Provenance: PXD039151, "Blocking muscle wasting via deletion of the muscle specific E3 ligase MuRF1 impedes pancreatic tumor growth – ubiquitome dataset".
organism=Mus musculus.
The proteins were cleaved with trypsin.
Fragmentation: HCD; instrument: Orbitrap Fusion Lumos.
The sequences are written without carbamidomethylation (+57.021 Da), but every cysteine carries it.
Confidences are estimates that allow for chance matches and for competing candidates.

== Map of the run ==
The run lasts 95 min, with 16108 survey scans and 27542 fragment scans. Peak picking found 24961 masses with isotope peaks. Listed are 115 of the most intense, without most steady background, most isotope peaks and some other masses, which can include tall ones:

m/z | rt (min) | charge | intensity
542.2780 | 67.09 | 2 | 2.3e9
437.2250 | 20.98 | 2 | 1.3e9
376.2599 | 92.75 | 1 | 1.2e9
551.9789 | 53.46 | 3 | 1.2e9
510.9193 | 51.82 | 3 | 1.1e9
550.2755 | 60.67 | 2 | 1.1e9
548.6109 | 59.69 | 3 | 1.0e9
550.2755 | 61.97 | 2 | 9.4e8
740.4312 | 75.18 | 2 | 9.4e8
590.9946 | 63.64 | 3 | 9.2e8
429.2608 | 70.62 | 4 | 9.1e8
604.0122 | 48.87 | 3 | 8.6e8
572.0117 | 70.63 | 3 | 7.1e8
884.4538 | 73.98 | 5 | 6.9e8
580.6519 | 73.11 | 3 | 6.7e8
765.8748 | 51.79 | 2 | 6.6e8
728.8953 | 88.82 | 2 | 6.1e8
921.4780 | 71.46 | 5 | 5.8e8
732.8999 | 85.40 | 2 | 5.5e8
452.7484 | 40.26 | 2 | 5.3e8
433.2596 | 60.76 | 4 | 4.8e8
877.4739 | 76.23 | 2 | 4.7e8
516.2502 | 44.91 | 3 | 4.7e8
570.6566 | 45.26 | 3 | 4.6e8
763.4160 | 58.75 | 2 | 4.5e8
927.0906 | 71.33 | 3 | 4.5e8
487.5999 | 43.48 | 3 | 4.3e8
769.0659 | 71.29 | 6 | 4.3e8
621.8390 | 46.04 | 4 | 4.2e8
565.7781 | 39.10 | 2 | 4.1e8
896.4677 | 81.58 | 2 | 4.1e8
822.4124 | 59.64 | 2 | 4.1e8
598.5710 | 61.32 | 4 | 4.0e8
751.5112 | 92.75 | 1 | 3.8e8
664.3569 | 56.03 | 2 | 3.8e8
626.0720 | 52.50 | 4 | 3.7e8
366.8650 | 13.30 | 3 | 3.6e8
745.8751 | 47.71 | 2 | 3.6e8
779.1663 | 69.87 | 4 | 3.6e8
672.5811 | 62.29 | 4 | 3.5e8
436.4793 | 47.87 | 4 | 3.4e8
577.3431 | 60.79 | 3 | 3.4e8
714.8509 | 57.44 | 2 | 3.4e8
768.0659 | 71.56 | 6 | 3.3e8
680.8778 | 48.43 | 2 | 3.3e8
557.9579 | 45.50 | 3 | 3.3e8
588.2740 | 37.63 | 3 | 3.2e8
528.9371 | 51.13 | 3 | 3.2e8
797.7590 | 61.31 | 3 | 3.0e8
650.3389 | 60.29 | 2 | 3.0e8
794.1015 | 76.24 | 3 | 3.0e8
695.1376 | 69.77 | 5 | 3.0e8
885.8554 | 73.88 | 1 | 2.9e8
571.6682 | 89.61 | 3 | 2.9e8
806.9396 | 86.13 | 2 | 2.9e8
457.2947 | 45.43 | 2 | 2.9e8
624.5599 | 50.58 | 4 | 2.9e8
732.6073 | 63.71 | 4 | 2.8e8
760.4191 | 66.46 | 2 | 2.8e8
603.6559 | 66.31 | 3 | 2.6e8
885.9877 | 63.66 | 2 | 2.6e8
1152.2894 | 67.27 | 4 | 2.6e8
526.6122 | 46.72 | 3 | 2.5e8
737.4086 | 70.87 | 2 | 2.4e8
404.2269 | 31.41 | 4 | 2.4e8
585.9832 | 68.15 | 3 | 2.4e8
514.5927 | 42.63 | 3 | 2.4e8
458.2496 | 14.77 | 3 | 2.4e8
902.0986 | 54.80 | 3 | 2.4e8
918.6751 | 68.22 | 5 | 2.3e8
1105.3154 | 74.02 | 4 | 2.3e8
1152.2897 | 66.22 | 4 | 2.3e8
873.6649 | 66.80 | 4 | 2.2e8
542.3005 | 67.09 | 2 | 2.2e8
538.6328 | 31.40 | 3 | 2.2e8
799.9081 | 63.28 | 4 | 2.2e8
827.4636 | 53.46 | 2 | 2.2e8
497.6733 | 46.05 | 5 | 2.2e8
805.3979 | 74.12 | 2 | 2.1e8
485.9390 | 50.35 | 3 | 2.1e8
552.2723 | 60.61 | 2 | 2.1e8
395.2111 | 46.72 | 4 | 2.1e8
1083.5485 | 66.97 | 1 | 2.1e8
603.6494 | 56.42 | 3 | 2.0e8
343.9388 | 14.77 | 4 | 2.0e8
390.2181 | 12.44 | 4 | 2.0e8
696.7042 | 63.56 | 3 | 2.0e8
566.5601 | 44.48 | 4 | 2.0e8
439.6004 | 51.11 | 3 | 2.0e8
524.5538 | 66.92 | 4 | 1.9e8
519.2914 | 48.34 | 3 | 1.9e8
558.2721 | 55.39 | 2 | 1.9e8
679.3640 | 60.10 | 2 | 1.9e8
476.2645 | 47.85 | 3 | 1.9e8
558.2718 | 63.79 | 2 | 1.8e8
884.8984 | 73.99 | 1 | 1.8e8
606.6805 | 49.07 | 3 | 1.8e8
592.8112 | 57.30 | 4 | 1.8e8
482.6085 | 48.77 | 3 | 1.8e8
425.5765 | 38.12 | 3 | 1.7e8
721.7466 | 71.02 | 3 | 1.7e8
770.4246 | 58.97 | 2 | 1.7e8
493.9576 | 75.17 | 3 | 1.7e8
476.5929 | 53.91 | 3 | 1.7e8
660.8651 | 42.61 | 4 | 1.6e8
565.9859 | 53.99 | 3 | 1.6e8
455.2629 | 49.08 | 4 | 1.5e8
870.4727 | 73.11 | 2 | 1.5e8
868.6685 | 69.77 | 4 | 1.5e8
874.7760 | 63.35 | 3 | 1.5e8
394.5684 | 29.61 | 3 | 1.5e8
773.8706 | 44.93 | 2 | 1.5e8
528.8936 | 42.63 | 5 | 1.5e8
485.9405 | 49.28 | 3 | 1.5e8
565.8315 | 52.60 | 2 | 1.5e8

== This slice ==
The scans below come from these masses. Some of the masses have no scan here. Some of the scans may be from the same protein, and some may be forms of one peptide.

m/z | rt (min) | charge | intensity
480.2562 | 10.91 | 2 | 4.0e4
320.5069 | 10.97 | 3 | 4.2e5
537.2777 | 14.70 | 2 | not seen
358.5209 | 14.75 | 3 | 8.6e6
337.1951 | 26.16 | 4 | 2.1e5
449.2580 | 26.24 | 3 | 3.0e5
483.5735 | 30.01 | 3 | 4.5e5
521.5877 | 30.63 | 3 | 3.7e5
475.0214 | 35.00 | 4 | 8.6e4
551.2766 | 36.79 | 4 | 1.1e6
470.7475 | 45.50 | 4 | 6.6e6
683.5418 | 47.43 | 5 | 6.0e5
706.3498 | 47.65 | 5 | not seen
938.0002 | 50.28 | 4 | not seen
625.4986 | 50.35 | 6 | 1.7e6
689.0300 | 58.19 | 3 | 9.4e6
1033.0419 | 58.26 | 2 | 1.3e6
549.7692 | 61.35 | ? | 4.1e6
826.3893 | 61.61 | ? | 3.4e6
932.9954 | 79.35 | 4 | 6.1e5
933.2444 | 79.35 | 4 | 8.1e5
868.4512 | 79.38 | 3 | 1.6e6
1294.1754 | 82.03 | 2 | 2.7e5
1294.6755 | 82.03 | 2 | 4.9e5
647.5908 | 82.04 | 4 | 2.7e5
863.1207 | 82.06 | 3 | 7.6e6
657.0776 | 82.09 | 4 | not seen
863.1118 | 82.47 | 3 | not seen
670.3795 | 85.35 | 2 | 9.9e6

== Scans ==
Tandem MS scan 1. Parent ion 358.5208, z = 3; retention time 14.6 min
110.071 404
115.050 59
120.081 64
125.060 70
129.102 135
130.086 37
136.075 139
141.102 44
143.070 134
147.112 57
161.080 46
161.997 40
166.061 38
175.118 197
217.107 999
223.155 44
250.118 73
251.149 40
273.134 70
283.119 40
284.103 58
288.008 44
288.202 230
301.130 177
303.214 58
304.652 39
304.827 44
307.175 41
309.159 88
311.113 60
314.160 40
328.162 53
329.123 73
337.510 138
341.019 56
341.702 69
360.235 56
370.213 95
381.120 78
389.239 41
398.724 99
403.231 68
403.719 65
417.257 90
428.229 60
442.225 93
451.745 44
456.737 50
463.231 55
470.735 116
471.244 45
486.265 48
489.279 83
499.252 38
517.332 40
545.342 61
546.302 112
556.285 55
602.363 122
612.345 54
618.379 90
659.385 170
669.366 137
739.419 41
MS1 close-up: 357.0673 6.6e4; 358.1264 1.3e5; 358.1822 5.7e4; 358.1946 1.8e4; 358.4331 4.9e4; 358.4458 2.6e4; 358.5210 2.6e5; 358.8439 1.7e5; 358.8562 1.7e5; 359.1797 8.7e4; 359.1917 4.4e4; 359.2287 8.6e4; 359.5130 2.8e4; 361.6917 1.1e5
Top candidate: NYHIEK(gg)R
P(correct): 98%
Protein: Titin (Ttn, A2ASS6)
Matched peaks:
ion	m/z
y1	175.118
y2	417.257
y3	546.302
y4	659.385
y5^2	398.724
y6-18^2	471.244
a2	250.118
imm. H	110.071
imm. Y	136.075

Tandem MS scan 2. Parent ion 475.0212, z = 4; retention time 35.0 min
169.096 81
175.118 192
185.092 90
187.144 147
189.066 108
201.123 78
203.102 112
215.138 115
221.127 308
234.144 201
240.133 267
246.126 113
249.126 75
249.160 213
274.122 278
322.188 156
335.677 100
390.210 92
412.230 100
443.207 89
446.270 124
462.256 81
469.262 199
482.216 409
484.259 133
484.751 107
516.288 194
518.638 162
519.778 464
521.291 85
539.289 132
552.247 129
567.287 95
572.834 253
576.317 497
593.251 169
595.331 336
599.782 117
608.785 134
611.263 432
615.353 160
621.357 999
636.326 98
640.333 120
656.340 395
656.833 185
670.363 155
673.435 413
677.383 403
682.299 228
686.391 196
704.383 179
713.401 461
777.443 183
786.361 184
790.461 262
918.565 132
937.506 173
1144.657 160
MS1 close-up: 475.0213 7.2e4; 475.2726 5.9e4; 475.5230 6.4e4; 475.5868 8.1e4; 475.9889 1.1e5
Top candidate: ITEKPSPPEKLGVTSVSK
P(correct): 99%
Protein: Titin (Ttn, A2ASS6)
Matched peaks:
ion	m/z
y2	234.144
y5	521.291
y7	677.383
y8	790.461
y9	918.565
y11	1144.657
y11^2	572.834
y12^2	621.357
y14^2	713.401
y15^2	777.443
y15^3	518.638
y17^3	595.331
b2	215.138
y14-18^2	704.383
a2	187.144

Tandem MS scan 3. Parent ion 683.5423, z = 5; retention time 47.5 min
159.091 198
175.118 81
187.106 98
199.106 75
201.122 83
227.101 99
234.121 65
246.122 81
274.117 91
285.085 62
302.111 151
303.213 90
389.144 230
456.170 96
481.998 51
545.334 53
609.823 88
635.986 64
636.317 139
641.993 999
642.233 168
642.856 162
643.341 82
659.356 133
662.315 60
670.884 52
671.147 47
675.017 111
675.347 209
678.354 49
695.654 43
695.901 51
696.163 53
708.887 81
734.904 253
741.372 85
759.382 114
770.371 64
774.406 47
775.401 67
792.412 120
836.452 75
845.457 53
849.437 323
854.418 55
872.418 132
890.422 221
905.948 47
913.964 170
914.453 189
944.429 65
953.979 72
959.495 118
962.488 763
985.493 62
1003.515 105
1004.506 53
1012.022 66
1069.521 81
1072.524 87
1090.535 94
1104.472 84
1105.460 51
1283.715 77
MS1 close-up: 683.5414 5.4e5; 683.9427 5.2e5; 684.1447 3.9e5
Top candidate: EVTKETAMLSWDVPENDGGAPVKNYHIEKR
P(correct): 99%
Protein: Titin (Ttn, A2ASS6)
Matched peaks:
ion	m/z
y1	175.118
y2	303.213
y4	545.334
y6	845.457
y7	959.495
y10	1283.715
y13^2	734.904
y14^2	792.412
y15^2	849.437
y16^2	913.964
y17^2	962.488
y17^3	641.993
y18^2	1012.022
y18^3	675.017
y19^2	1069.521
y20^3	775.401
b7	759.382
b8	890.422
b9	1003.515
b10	1090.535
y17-17^2	953.979
b7-18	741.372
b8-18	872.418
b9-18	985.493
b10-18	1072.524
a2	201.122
internal-PE-28	199.106
internal-PE	227.101
internal-SW-28	246.122
internal-SW	274.117
internal-WD	302.111
internal-SWD	389.144
internal-PEND	456.170
imm. W	159.091
y18^3 iso1	675.347

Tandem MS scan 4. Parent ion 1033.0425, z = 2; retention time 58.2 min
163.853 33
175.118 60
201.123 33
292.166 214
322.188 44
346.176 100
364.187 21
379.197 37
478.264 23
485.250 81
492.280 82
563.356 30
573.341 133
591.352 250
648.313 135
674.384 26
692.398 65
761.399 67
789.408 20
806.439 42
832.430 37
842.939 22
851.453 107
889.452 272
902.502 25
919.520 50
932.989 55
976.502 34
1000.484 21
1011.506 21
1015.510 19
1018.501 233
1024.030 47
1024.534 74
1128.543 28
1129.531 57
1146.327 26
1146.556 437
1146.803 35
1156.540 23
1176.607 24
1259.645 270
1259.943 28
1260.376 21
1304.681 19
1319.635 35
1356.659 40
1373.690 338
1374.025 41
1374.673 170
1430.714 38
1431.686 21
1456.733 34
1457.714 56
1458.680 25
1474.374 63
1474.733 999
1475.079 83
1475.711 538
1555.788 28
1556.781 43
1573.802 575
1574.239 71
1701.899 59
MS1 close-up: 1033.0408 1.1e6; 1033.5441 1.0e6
Top candidate: LSYKVTNLQEGAIYYFR
P(correct): 99%
Protein: Titin (Ttn, A2ASS6)
Matched peaks:
ion	m/z
y1	175.118
y2	322.188
y3	485.250
y4	648.313
y5	761.399
y6	832.430
y7	889.452
y8	1018.501
y9	1146.556
y10	1259.645
y11	1373.690
y12	1474.733
y13	1573.802
y14	1701.899
y14^2	851.453
y15^2	932.989
y16^2	976.502
b2	201.123
b3	364.187
b4	492.280
b5	591.352
b6	692.398
b7	806.439
b8	919.520
b12	1304.681
y8-18	1000.484
y9-18	1128.543
y9-17	1129.531
y11-17	1356.659
y12-18	1456.733
y12-17	1457.714
y13-18	1555.788
y13-17	1556.781
y14-17^2	842.939
b3-18	346.176
b5-18	573.341
b6-18	674.384
b7-17	789.408
b8-17	902.502
a5	563.356
prec-18^2	1024.030
prec-17^2	1024.534
internal-YK	292.166
internal-SYK	379.197
internal-SYKV	478.264

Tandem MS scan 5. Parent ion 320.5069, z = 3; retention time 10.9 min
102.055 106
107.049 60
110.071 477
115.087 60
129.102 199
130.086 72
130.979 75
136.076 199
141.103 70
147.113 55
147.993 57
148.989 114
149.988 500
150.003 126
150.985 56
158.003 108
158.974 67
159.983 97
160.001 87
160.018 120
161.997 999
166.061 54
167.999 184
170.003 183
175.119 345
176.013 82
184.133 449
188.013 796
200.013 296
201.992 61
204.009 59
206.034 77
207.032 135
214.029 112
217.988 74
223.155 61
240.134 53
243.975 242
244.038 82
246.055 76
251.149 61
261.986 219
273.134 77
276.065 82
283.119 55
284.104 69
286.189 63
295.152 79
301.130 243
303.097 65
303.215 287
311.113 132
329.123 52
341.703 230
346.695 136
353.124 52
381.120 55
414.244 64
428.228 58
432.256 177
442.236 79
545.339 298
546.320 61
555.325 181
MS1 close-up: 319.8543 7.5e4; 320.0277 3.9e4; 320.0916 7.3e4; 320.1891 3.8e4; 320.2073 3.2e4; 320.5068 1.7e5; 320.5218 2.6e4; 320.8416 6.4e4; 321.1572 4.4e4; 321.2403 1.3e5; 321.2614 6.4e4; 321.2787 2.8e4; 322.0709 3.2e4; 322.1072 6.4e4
Relative to scan 1, the neutral mass is about 114.04 Da lighter. Recurring here: that scan's y1. Shifted by that mass, divided by the ion's charge: that scan's y2 to 303.215, y3 to 432.256, y4 to 545.339, y5^2 to 341.703.
Top candidate: NYHIEKR
P(correct): 99%
Protein: Titin (Ttn, A2ASS6)
Matched peaks:
ion	m/z
y1	175.119
y2	303.215
y3	432.256
y4	545.339
y5^2	341.703
y2-17	286.189
y3-18	414.244
imm. E	102.055
imm. H	110.071
imm. Y	136.076

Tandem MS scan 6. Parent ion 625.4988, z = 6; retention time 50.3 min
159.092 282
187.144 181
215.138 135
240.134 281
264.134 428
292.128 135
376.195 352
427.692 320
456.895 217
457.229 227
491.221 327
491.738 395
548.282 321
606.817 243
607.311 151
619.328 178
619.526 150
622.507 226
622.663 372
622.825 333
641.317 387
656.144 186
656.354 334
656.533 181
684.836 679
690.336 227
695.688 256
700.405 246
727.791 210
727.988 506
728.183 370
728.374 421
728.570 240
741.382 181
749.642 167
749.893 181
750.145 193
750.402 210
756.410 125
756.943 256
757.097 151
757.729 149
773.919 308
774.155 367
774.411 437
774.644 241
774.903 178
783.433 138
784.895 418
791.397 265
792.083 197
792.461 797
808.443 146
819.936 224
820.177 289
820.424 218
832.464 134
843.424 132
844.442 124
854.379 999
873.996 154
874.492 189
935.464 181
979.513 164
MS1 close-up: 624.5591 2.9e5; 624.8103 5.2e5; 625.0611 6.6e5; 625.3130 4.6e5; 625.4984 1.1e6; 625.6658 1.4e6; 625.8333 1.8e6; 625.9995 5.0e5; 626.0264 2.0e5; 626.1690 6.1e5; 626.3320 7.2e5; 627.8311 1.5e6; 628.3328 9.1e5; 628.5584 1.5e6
Top candidate: ITEKPSPPEKLGVTSVSKDSVSLSWLKPEHDGGSR
P(correct): 99%
Protein: Titin (Ttn, A2ASS6)
Matched peaks:
ion	m/z
y4	376.195
y5	491.221
y8	854.379
y8^2	427.692
y9^2	491.738
y10^2	548.282
y11^2	641.317
y12^2	684.836
y12^3	456.895
y13^2	741.382
y14^2	784.895
y17^2	935.464
y19^3	695.688
y21^3	757.729
y22^3	791.397
y24^3	843.424
b2	215.138
b6	656.354
b9	979.513
b16^2	832.464
b22^3	756.410
b15-18^2	773.919
b15-17^2	774.411
a2	187.144
prec-18^6	622.507
prec-17^6	622.663
prec^5	750.402
imm. W	159.092
y12^3 iso1	457.229
prec-17^6 iso1	622.825

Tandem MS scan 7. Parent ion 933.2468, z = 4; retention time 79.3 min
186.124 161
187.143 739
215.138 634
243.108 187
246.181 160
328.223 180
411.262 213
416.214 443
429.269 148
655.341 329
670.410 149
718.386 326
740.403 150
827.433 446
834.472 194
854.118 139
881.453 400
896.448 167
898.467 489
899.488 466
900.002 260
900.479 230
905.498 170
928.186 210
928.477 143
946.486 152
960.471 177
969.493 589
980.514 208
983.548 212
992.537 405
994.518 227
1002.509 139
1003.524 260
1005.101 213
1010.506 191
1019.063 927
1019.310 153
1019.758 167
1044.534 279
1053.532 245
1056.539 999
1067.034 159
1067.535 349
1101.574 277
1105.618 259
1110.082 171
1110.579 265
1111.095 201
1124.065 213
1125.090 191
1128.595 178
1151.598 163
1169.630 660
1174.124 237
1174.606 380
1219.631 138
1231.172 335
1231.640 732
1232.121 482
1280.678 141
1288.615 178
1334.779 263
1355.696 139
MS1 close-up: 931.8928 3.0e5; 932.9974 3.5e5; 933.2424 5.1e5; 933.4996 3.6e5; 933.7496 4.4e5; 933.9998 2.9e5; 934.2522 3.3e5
Top candidate: TLLTIENANRNDSGKYTLTIQNVLSAASM(ox)TFVVK isolated at M+1
P(correct): 80%
Protein: Titin (Ttn, A2ASS6), if the peptide is right
Matched peaks:
ion	m/z
y2	246.181
y6	740.403
y7	827.433
y8	898.467
y9	969.493
y10	1056.539
y11	1169.630
b2	215.138
b3	328.223
b4	429.269
b12	1355.696
b17^2	946.486
b19^2	1053.532
b20^2	1110.082
b21^2	1174.124
b23^2	1280.678
b23^3	854.118
y8-64	834.472
y8-17	881.453
y10-64	992.537
y11-64	1105.618
y11-18	1151.598
b4-18	411.262
b18-17^2	994.518
b19-18^2	1044.534
b20-17^2	1101.574
a2	187.143
prec-18^4	928.477
internal-GK	186.124
internal-QN	243.108
b20^2 iso1	1110.579

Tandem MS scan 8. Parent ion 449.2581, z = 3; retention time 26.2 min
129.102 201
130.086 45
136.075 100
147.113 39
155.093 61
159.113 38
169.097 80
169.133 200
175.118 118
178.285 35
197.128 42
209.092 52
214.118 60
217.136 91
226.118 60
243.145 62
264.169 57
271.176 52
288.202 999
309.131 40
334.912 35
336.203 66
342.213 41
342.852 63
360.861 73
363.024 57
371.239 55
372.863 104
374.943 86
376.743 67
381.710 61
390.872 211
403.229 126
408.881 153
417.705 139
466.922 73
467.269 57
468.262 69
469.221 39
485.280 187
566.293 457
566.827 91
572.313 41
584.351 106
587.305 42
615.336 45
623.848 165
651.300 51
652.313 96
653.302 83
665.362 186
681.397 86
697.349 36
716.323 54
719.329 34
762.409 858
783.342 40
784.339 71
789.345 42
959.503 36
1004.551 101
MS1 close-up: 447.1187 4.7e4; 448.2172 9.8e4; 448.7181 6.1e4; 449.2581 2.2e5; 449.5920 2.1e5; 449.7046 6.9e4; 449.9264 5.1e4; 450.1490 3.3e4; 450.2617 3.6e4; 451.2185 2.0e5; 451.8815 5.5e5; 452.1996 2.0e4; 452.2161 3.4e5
Top candidate: VNKK(gg)PVYDLR
P(correct): 98%
Protein: Titin (Ttn, A2ASS6)
Matched peaks:
ion	m/z
y1	175.118
y2	288.202
y3	403.229
y4	566.293
y5	665.362
y6	762.409
y6^2	381.710
y7	1004.551
y8^2	566.827
y9^2	623.848
b2	214.118
b3	342.213
b4	584.351
b5	681.397
y2-17	271.176
y9-17^2	615.336
internal-PV-28	169.133
internal-PV	197.128
internal-NK	243.145
internal-KK(gg)	371.239
internal-NKK(gg)	485.280
imm. Y	136.075

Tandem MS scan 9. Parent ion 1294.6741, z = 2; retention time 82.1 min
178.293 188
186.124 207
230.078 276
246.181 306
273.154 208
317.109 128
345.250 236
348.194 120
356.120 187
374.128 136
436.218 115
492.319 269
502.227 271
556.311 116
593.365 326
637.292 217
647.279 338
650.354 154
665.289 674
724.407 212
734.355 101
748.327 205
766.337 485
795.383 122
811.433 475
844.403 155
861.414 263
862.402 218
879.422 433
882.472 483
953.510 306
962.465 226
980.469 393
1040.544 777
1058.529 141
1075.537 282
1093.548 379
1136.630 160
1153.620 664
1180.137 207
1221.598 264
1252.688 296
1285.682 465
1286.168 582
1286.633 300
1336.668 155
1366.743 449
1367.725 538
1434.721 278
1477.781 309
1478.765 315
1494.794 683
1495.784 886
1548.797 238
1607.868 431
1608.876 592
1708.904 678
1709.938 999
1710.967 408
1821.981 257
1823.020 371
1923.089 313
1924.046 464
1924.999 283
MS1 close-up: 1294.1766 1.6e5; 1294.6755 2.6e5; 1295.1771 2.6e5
Top candidate: NDSGKYTLTIQN(deam)VLSAASMTFVVK
P(correct): 70%
Other contenders: NDSGKYTLTIQNVLSAASMTFVVK isolated at M+1 (20%)
The 1 Da shift has two readings: isotope or deamidation.
Protein: Titin (Ttn, A2ASS6)
Matched peaks for the leading candidate:
ion	m/z
y2	246.181
y3	345.250
y4	492.319
y5	593.365
y6	724.407
y7	811.433
y8	882.472
y9	953.510
y10	1040.544
y11	1153.620
y12	1252.688
y13	1367.725
y14	1495.784
y15	1608.876
y16	1709.938
y17	1823.020
y18	1924.046
y21^2	1136.630
y22^2	1180.137
b2	230.078
b3	317.109
b4	374.128
b5	502.227
b6	665.289
b7	766.337
b8	879.422
b9	980.469
b10	1093.548
b11	1221.598
b14	1548.797
y14-18	1477.781
y14-17	1478.765
b4-18	356.120
b6-18	647.279
b7-18	748.327
b8-18	861.414
b8-17	862.402
b9-18	962.465
b10-18	1075.537
a6	637.292
prec-18^2	1285.682
prec-17^2	1286.168
internal-GK	186.124
internal-SGK	273.154
internal-TFV	348.194
internal-SGKY	436.218

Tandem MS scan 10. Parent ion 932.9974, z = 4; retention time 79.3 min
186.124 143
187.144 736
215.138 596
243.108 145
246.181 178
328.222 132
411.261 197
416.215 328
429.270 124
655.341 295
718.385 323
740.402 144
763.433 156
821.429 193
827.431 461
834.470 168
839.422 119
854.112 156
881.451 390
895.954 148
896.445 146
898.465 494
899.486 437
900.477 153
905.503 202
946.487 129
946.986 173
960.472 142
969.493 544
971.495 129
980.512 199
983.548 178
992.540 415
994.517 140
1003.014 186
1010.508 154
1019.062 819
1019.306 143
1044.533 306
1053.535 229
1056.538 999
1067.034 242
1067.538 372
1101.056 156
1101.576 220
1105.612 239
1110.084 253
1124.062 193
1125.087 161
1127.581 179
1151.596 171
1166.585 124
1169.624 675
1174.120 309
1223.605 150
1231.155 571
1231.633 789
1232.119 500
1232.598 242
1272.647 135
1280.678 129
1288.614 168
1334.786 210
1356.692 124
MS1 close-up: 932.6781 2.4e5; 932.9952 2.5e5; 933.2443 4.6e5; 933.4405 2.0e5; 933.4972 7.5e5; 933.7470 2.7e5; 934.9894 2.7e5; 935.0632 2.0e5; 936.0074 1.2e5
Top candidate: TLLTIENANRNDSGKYTLTIQNVLSAASM(ox)TFVVK
P(correct): 99%
Protein: Titin (Ttn, A2ASS6)
Matched peaks:
ion	m/z
y2	246.181
y6	740.402
y7	827.431
y8	898.465
y9	969.493
y10	1056.538
y11	1169.624
b2	215.138
b3	328.222
b4	429.270
b16^2	895.954
b17^2	946.487
b18^2	1003.014
b19^2	1053.535
b20^2	1110.084
b21^2	1174.120
b22^2	1231.155
b23^2	1280.678
b23^3	854.112
y7-64	763.433
y8-64	834.470
y8-17	881.451
y9-64	905.503
y10-64	992.540
y11-18	1151.596
b4-18	411.261
b18-17^2	994.517
b19-18^2	1044.533
b20-17^2	1101.576
a2	187.144
internal-GK	186.124
internal-QN	243.108
b17^2 iso1	946.986

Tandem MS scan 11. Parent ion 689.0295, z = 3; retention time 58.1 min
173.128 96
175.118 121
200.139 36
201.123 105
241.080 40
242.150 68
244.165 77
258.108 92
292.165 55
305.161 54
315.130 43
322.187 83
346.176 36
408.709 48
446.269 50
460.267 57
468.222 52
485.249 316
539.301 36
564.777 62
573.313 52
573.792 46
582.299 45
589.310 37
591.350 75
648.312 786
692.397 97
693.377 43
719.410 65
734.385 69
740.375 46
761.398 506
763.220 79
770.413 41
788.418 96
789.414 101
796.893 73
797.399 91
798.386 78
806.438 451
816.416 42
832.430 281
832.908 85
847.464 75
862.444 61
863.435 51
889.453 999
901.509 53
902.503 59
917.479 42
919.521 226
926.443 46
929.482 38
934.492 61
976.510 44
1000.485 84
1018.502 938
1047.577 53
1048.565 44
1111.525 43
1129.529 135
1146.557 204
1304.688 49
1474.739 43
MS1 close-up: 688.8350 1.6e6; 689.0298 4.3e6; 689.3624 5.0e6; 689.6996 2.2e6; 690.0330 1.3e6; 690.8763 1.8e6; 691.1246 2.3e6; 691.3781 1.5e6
The same neutral mass as scan 4, in a different charge state and at about the same time. Recurring here: that scan's y4, y5, y6, y7, y8, y9, y12 and y16^2.
Top candidate: LSYKVTNLQEGAIYYFR
P(correct): 99%
Protein: Titin (Ttn, A2ASS6)
Matched peaks:
ion	m/z
y1	175.118
y2	322.187
y3	485.249
y4	648.312
y5	761.398
y6	832.430
y7	889.453
y8	1018.502
y9	1146.557
y9^2	573.792
y12	1474.739
y16^2	976.510
b2	201.123
b5	591.350
b6	692.397
b7	806.438
b8	919.521
b8^2	460.267
b9	1047.577
b12	1304.688
y2-17	305.161
y3-17	468.222
y8-18	1000.485
y9-17	1129.529
y9-18^2	564.777
b3-18	346.176
b7-18	788.418
b7-17	789.414
b8-18	901.509
b8-17	902.503
b15-18^2	863.435
a2	173.128
internal-LQ	242.150
internal-QE	258.108
internal-YK	292.165
internal-QEG	315.130

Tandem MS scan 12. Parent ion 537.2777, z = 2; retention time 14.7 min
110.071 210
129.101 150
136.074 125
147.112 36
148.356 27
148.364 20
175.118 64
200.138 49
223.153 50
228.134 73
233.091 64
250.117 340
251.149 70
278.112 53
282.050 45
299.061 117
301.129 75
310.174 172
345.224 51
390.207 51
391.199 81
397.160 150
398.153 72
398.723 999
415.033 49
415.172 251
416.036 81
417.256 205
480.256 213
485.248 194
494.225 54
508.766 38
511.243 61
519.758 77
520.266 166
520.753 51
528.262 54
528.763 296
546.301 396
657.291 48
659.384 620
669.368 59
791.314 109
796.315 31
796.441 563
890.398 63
The same neutral mass as scan 1, in a different charge state and at about the same time. The peaks in common include scan 1's y1, y2, y3, y4 and y5^2.
Top candidate: NYHIEK(gg)R
P(correct): 99%
Protein: Titin (Ttn, A2ASS6)
Matched peaks:
ion	m/z
y1	175.118
y2	417.256
y3	546.301
y4	659.384
y5	796.441
y5^2	398.723
y6^2	480.256
b2	278.112
b3	415.172
b4	528.262
b5	657.291
y5-17^2	390.207
b3-18	397.160
b3-17	398.153
a2	250.117
prec-17^2	528.763
internal-HI-28	223.153
internal-HI	251.149
internal-YH	301.129
imm. H	110.071
imm. Y	136.074

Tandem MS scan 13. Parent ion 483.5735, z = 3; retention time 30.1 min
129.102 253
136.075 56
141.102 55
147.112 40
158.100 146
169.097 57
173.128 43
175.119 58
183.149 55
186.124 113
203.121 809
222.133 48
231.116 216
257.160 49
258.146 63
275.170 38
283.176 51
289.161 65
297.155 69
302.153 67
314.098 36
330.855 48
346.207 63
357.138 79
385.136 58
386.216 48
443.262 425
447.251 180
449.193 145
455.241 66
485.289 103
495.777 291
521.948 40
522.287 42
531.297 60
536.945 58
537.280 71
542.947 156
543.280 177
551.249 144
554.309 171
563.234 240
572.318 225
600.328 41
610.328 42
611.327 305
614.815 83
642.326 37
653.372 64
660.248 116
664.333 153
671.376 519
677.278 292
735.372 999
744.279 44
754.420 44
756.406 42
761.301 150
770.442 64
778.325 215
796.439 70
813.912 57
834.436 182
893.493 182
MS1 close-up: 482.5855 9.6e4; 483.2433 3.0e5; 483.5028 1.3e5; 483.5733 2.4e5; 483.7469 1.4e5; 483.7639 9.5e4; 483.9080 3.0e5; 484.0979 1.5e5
Top candidate: KAWVSVTNNCNR
P(correct): 99%
Protein: Titin (Ttn, A2ASS6)
Matched peaks:
ion	m/z
y1	175.119
y2	289.161
y3	449.193
y4	563.234
y5	677.278
y6	778.325
b3	386.216
b4	485.289
b5	572.318
y5-17	660.248
y6-17	761.301
b5-18	554.309
b6-18	653.372
b7-18	754.420
Another precursor seems to contribute: MVALM(ox)QEK/2 at m/z 483.24, with y1 147.112, b2 231.116, b3 302.153, y4 551.249, y5 664.333, y6 735.372, y7 834.436

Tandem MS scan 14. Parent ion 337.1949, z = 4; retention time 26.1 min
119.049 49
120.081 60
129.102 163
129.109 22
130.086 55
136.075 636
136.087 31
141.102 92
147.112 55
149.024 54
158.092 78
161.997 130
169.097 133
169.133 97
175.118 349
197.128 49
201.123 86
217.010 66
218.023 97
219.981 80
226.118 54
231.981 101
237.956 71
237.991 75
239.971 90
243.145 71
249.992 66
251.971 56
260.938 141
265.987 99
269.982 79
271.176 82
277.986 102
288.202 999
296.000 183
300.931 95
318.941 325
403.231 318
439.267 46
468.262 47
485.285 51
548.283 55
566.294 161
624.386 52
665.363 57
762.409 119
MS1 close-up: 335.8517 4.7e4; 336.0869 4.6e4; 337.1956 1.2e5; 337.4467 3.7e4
Same neutral mass as scan 8, at another charge and at about the same time. A modification may sit on another residue here, which would move the fragments between the two sites. The peaks in common include that scan's y1, y2, y3, y4, y5 and y6.
Top candidate: VNK(gg)KPVYDLR
P(correct): 50%
Other contenders: VNKK(gg)PVYDLR (50%)
The site of the modification is ambiguous.
Protein: Titin (Ttn, A2ASS6)
Matched peaks for the leading candidate:
ion	m/z
y1	175.118
y2	288.202
y3	403.231
y4	566.294
y5	665.363
y6	762.409
y1-17	158.092
y2-17	271.176
y4-18	548.283
internal-PV-28	169.133
internal-PV	197.128
internal-NK(gg)K	485.285
imm. Y	136.075

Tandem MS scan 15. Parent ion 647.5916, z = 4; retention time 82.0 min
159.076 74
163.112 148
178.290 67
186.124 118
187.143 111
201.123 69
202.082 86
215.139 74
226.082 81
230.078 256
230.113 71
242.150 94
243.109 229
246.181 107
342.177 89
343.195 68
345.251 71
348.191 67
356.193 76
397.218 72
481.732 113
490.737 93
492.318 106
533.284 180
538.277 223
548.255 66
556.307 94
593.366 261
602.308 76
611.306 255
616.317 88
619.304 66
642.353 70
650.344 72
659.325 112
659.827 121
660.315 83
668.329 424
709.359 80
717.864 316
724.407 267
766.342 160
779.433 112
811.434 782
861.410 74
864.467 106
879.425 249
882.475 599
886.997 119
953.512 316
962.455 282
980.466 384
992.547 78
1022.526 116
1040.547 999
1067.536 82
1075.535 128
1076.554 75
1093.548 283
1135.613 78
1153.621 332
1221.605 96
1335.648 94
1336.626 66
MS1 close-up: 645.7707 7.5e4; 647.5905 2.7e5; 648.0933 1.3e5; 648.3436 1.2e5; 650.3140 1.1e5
Top candidate: NDSGKYTLTIQNVLSAASMTFVVK
P(correct): 99%
Protein: Titin (Ttn, A2ASS6)
Matched peaks:
ion	m/z
y2	246.181
y3	345.251
y4	492.318
y5	593.366
y6	724.407
y7	811.434
y8	882.475
y9	953.512
y10	1040.547
y11	1153.621
b2	230.078
b7	766.342
b8	879.425
b9	980.466
b9^2	490.737
b10	1093.548
b11	1221.605
b11^2	611.306
b12	1335.648
b12^2	668.329
b13^2	717.864
y7-18^2	397.218
y8-18	864.467
y10-18	1022.526
y11-18	1135.613
b8-18	861.410
b9-18	962.455
b9-18^2	481.732
b10-18	1075.535
b10-18^2	538.277
b11-18^2	602.308
b12-18^2	659.325
b12-17^2	659.827
b13-17^2	709.359
a2	202.082
internal-SA	159.076
internal-GK	186.124
internal-TL-28	187.143
internal-LS	201.123
internal-TL	215.139
internal-SAA	230.113
internal-IQ	242.150
internal-QN	243.109
internal-QNV	342.177
internal-TIQ	343.195
internal-TFV	348.191
internal-IQN	356.193

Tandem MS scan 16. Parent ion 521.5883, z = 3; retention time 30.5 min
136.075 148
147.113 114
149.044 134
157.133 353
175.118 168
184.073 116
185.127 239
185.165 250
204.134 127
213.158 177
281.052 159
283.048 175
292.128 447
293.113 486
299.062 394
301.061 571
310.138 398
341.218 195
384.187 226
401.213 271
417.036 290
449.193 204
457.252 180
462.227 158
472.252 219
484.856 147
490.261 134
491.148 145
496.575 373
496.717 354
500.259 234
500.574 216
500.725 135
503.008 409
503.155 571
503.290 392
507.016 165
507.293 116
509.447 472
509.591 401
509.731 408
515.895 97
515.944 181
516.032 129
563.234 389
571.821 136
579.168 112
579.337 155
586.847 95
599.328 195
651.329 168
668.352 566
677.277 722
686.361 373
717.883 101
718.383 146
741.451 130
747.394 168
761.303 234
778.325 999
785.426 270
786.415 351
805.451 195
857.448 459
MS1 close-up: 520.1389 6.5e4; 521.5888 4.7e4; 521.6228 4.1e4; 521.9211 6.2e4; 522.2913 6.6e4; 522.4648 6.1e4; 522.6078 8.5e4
Against scan 13, this peptide measures about 114.04 Da heavier. Recurring here: that scan's y1, y3, y4, y5 and y6. Shifted by that mass: scan 13's b3 to 500.259, b4 to 599.328, b5 to 686.361.
Top candidate: K(gg)AWVSVTNNCNR
P(correct): 99%
Protein: Titin (Ttn, A2ASS6)
Matched peaks:
ion	m/z
y1	175.118
y3	449.193
y4	563.234
y5	677.277
y6	778.325
b3	500.259
b4	599.328
b5	686.361
b6	785.426
y6-17	761.303
b5-18	668.352
internal-WVSV	472.252

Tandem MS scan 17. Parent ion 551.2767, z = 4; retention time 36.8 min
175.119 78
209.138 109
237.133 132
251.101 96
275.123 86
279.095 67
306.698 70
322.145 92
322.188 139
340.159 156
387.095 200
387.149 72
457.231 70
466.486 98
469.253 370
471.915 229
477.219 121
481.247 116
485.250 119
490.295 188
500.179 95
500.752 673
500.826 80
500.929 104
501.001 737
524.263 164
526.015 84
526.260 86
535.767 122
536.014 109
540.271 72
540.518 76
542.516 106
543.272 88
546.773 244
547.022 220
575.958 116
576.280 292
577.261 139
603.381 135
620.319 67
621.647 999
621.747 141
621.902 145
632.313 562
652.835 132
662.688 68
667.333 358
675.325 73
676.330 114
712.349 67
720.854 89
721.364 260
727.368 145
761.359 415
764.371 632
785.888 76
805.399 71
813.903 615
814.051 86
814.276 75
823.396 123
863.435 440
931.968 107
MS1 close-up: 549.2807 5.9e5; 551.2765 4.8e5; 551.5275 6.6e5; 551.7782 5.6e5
Top candidate: TTHHVVSGLRESHEYFFR
P(correct): 99%
Protein: Titin (Ttn, A2ASS6)
Matched peaks:
ion	m/z
y1	175.119
y2	322.188
y3	469.253
y4	632.313
y5	761.359
y11^2	720.854
y12^2	764.371
y13^2	813.903
y14^2	863.435
y14^3	575.958
y15^2	931.968
y15^3	621.647
y15^4	466.486
y16^3	667.333
y16^4	500.752
y17^4	526.015
b3	340.159
b4	477.219
b5	576.280
b12^2	652.835
b13^2	721.364
b13^3	481.247
b14^2	785.888
b14^3	524.263
y11-17^2	712.349
y13-17^2	805.399
b3-18	322.145
prec-18^4	546.773
prec-17^4	547.022
internal-HV-28	209.138
internal-HV	237.133
internal-HH	275.123
y16^4 iso1	501.001

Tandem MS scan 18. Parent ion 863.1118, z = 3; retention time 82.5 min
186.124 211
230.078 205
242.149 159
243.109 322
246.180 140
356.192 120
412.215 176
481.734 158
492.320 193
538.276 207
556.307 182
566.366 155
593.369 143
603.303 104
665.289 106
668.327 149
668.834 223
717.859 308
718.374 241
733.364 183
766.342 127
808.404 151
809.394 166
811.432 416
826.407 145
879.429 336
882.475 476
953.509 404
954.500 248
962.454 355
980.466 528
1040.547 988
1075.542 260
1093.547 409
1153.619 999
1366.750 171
The same neutral mass as scan 15, at another charge and at about the same time. Shared peaks include that scan's y2, y4, y5, y7, y8, y9, y10 and y11.
Top candidate: NDSGKYTLTIQNVLSAASMTFVVK
P(correct): 90%
Protein: Titin (Ttn, A2ASS6)
Matched peaks:
ion	m/z
y2	246.180
y4	492.320
y5	593.369
y7	811.432
y8	882.475
y9	953.509
y10	1040.547
y11	1153.619
y13	1366.750
b2	230.078
b6	665.289
b7	766.342
b8	879.429
b9	980.466
b10	1093.547
b12^2	668.327
b13^2	717.859
b9-18	962.454
b9-18^2	481.734
b10-18	1075.542
b10-18^2	538.276
b15-17^2	809.394
internal-GK	186.124
internal-IQ	242.149
internal-QN	243.109
internal-IQN	356.192
b12^2 iso1	668.834

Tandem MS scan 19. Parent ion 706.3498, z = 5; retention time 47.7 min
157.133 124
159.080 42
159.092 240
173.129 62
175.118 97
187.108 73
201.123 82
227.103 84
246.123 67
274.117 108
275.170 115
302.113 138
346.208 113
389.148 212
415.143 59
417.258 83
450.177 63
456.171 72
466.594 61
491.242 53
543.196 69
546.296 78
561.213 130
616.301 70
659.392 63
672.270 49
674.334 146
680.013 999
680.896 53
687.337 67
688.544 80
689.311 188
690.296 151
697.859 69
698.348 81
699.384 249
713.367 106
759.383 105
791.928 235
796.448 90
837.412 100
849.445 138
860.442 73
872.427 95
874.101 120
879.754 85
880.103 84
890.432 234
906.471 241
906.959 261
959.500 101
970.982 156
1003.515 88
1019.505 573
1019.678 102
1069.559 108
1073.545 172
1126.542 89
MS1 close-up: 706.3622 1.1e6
Against scan 3, this peptide measures about 114.04 Da heavier. Recurring here: scan 3's b7, b8, b9 and y1. Moved by the same mass, divided by the ion's charge: that scan's y2 to 417.258, y6 to 959.500, y7 to 1073.545, y13^2 to 791.928, y14^2 to 849.445.
Top candidate: EVTKETAMLSWDVPENDGGAPVKNYHIEK(gg)R
P(correct): 99%
Protein: Titin (Ttn, A2ASS6)
Matched peaks:
ion	m/z
y1	175.118
y2	417.258
y3	546.296
y4	659.392
y5	796.448
y6	959.500
y7	1073.545
y10^2	699.384
y10^3	466.594
y13^2	791.928
y14^2	849.445
y15^2	906.471
y16^2	970.982
y17^2	1019.505
y17^3	680.013
y19^2	1126.542
y22^3	880.103
b7	759.383
b8	890.432
b9	1003.515
b8-18	872.427
b12-18^2	687.337
a2	201.123
internal-PE	227.103
internal-SW-28	246.123
internal-SW	274.117
internal-WD	302.113
internal-SWD	389.148
internal-PEND	456.171
imm. W	159.092

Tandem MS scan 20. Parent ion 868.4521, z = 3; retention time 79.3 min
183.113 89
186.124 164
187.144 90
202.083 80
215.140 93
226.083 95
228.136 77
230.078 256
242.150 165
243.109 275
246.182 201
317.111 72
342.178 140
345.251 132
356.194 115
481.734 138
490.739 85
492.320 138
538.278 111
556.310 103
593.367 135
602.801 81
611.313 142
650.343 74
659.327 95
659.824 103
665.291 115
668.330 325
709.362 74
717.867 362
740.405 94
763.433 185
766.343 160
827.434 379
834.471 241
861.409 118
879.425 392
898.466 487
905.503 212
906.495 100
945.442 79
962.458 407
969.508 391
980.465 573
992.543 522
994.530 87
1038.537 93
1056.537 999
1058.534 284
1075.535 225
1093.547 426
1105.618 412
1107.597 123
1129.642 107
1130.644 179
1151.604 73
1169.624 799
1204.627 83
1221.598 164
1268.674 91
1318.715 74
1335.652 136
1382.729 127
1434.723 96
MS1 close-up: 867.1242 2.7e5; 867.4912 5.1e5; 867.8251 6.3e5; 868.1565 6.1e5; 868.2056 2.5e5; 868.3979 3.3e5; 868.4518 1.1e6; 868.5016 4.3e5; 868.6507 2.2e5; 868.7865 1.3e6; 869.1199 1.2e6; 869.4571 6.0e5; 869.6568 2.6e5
Against scan 15, this peptide measures about 16.00 Da heavier. The peaks in common include that scan's b11^2, b12, b12^2, b13^2, y2, y3, y4 and y5. Moved by the same mass: that scan's y6 to 740.405, y7 to 827.434, y8 to 898.466, y9 to 969.508, y10 to 1056.537.
Top candidate: NDSGKYTLTIQNVLSAASM(ox)TFVVK
P(correct): 99%
Protein: Titin (Ttn, A2ASS6)
Matched peaks:
ion	m/z
y2	246.182
y3	345.251
y4	492.320
y5	593.367
y6	740.405
y7	827.434
y8	898.466
y9	969.508
y10	1056.537
y11	1169.624
y12	1268.674
y13	1382.729
b2	230.078
b3	317.111
b6	665.291
b7	766.343
b8	879.425
b9	980.465
b9^2	490.739
b10	1093.547
b11	1221.598
b11^2	611.313
b12	1335.652
b12^2	668.330
b13	1434.723
b13^2	717.867
y7-64	763.433
y8-64	834.471
y10-64	992.543
y10-18	1038.537
y11-18	1151.604
b8-18	861.409
b9-18	962.458
b9-18^2	481.734
b10-18	1075.535
b10-18^2	538.278
b11-17^2	602.801
b12-18^2	659.327
b12-17^2	659.824
b13-17^2	709.362
a2	202.083
internal-GK	186.124
internal-TL-28	187.144
internal-TL	215.140
internal-IQ	242.150
internal-QN	243.109
internal-QNV	342.178
internal-IQN	356.194

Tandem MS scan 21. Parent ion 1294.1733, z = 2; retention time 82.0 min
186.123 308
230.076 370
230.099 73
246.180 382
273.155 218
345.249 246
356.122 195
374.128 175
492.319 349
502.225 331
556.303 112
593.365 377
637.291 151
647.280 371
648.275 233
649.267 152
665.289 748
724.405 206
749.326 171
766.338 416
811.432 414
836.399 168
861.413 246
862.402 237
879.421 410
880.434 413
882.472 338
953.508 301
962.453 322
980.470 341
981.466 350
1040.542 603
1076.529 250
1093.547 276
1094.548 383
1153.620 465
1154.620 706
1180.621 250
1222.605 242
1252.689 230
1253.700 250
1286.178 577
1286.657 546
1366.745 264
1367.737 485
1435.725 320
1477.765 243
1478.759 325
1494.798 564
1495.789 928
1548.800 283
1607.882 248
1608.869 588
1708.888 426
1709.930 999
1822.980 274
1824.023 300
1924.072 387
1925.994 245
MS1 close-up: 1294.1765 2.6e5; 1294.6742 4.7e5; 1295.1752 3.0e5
The same neutral mass as scan 15, at another charge and at about the same time. Shared peaks include that scan's y4, y5, y6, y7, y8, y9, y10 and y11.
Top candidate: NDSGKYTLTIQNVLSAASMTFVVK
P(correct): 99%
Protein: Titin (Ttn, A2ASS6)
Matched peaks:
ion	m/z
y2	246.180
y3	345.249
y4	492.319
y5	593.365
y6	724.405
y7	811.432
y8	882.472
y9	953.508
y10	1040.542
y11	1153.620
y12	1252.689
y13	1366.745
y14	1494.798
y15	1607.882
b2	230.076
b4	374.128
b5	502.225
b6	665.289
b7	766.338
b8	879.421
b9	980.470
b10	1093.547
y14-17	1477.765
b4-18	356.122
b6-18	647.280
b8-18	861.413
b8-17	862.402
b9-18	962.453
b10-17	1076.529
b17-17^2	880.434
a6	637.291
internal-GK	186.123
internal-SGK	273.155
b9 iso1	981.466
y12 iso1	1253.700
y14-17 iso1	1478.759
y14 iso1	1495.789

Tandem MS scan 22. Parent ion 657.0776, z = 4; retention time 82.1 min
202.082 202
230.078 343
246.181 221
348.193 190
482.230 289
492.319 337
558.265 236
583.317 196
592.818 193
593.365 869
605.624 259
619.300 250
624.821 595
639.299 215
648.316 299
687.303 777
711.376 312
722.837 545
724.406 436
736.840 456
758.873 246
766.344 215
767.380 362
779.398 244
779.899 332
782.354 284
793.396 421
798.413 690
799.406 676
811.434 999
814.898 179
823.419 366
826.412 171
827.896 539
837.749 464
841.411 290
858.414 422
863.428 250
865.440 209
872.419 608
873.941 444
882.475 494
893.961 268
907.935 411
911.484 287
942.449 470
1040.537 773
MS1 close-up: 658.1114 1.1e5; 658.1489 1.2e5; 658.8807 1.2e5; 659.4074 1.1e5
Top candidate: unassigned

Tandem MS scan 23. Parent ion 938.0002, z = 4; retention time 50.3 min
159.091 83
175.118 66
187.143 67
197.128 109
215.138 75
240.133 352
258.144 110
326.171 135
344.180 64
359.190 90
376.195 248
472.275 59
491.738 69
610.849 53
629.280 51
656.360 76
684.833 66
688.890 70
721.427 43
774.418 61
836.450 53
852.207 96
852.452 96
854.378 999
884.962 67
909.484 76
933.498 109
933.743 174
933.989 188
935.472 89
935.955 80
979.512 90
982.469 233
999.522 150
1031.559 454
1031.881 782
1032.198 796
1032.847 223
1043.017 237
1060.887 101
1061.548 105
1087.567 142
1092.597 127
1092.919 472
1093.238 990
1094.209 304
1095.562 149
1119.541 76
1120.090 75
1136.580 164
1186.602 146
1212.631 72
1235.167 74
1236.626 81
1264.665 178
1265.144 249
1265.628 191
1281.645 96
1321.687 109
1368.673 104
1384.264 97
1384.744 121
Top candidate: ITEKPSPPEKLGVTSVSKDSVSLSWLKPEHDGGSR isolated at M+1
P(correct): 90%
Protein: Titin (Ttn, A2ASS6)
Matched peaks:
ion	m/z
y1	175.118
y4	376.195
y8	854.378
y9	982.469
y9^2	491.738
y10	1095.562
y11	1281.645
y12	1368.673
y12^2	684.833
y17^2	935.472
y18^2	999.522
y19^2	1043.017
y22^2	1186.602
y24^2	1264.665
y29^3	1031.559
y31^3	1092.919
b2	215.138
b3	344.180
b4	472.275
b6	656.360
b9	979.512
b11^2	610.849
b13^2	688.890
b2-18	197.128
b3-18	326.171
b15-17^2	774.418
a2	187.143
prec-17^4	933.498
internal-EK-18	240.133
internal-EK	258.144
imm. W	159.091
prec-17^4 iso1	933.743
prec-17^4 iso2	933.989

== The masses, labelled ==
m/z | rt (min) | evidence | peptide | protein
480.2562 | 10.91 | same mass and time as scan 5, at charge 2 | NYHIEKR | Ttn
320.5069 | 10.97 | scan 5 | NYHIEKR | Ttn
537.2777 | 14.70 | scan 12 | NYHIEK(gg)R | Ttn
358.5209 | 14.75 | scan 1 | NYHIEK(gg)R | Ttn
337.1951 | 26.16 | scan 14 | VNK(gg)KPVYDLR (site uncertain) | Ttn
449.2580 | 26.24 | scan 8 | VNKK(gg)PVYDLR | Ttn
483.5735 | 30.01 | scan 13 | KAWVSVTNNCNR | Ttn
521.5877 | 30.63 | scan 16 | K(gg)AWVSVTNNCNR | Ttn
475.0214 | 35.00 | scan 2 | ITEKPSPPEKLGVTSVSK | Ttn
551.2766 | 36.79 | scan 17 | TTHHVVSGLRESHEYFFR | Ttn
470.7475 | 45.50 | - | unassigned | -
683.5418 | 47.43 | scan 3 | EVTKETAMLSWDVPENDGGAPVKNYHIEKR | Ttn
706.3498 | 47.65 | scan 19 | EVTKETAMLSWDVPENDGGAPVKNYHIEK(gg)R | Ttn
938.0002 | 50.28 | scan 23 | ITEKPSPPEKLGVTSVSKDSVSLSWLKPEHDGGSR isolated at M+1 | Ttn
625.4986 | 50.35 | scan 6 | ITEKPSPPEKLGVTSVSKDSVSLSWLKPEHDGGSR | Ttn
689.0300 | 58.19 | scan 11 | LSYKVTNLQEGAIYYFR | Ttn
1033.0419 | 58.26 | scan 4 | LSYKVTNLQEGAIYYFR | Ttn
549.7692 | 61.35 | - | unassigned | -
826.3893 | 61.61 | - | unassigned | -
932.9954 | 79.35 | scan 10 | TLLTIENANRNDSGKYTLTIQNVLSAASM(ox)TFVVK | Ttn
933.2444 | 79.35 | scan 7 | TLLTIENANRNDSGKYTLTIQNVLSAASM(ox)TFVVK isolated at M+1 (uncertain) | Ttn, if the peptide is right
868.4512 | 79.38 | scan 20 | NDSGKYTLTIQNVLSAASM(ox)TFVVK | Ttn
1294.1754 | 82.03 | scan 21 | NDSGKYTLTIQNVLSAASMTFVVK | Ttn
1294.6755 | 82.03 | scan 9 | NDSGKYTLTIQN(deam)VLSAASMTFVVK (uncertain) | Ttn
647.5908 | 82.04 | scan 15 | NDSGKYTLTIQNVLSAASMTFVVK | Ttn
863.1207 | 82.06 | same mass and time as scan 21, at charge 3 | NDSGKYTLTIQNVLSAASMTFVVK | Ttn
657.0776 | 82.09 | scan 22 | unassigned | -
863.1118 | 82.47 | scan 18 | NDSGKYTLTIQNVLSAASMTFVVK | Ttn
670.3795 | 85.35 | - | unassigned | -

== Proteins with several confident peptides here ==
- Scans 1, 2, 3, 4, 5, 6, 8, 9, 10, 11, 12, 13, 14, 15, 16, 17, 18, 19, 20, 21 and 23: 10 peptides of Titin (Ttn, A2ASS6). These scans cover residues 27821-27830, 28029-28062, 28077-28106, 28111-28139, 28160-28194 and 28218-28235 of its 35213 residues. Scan 7 may belong here too.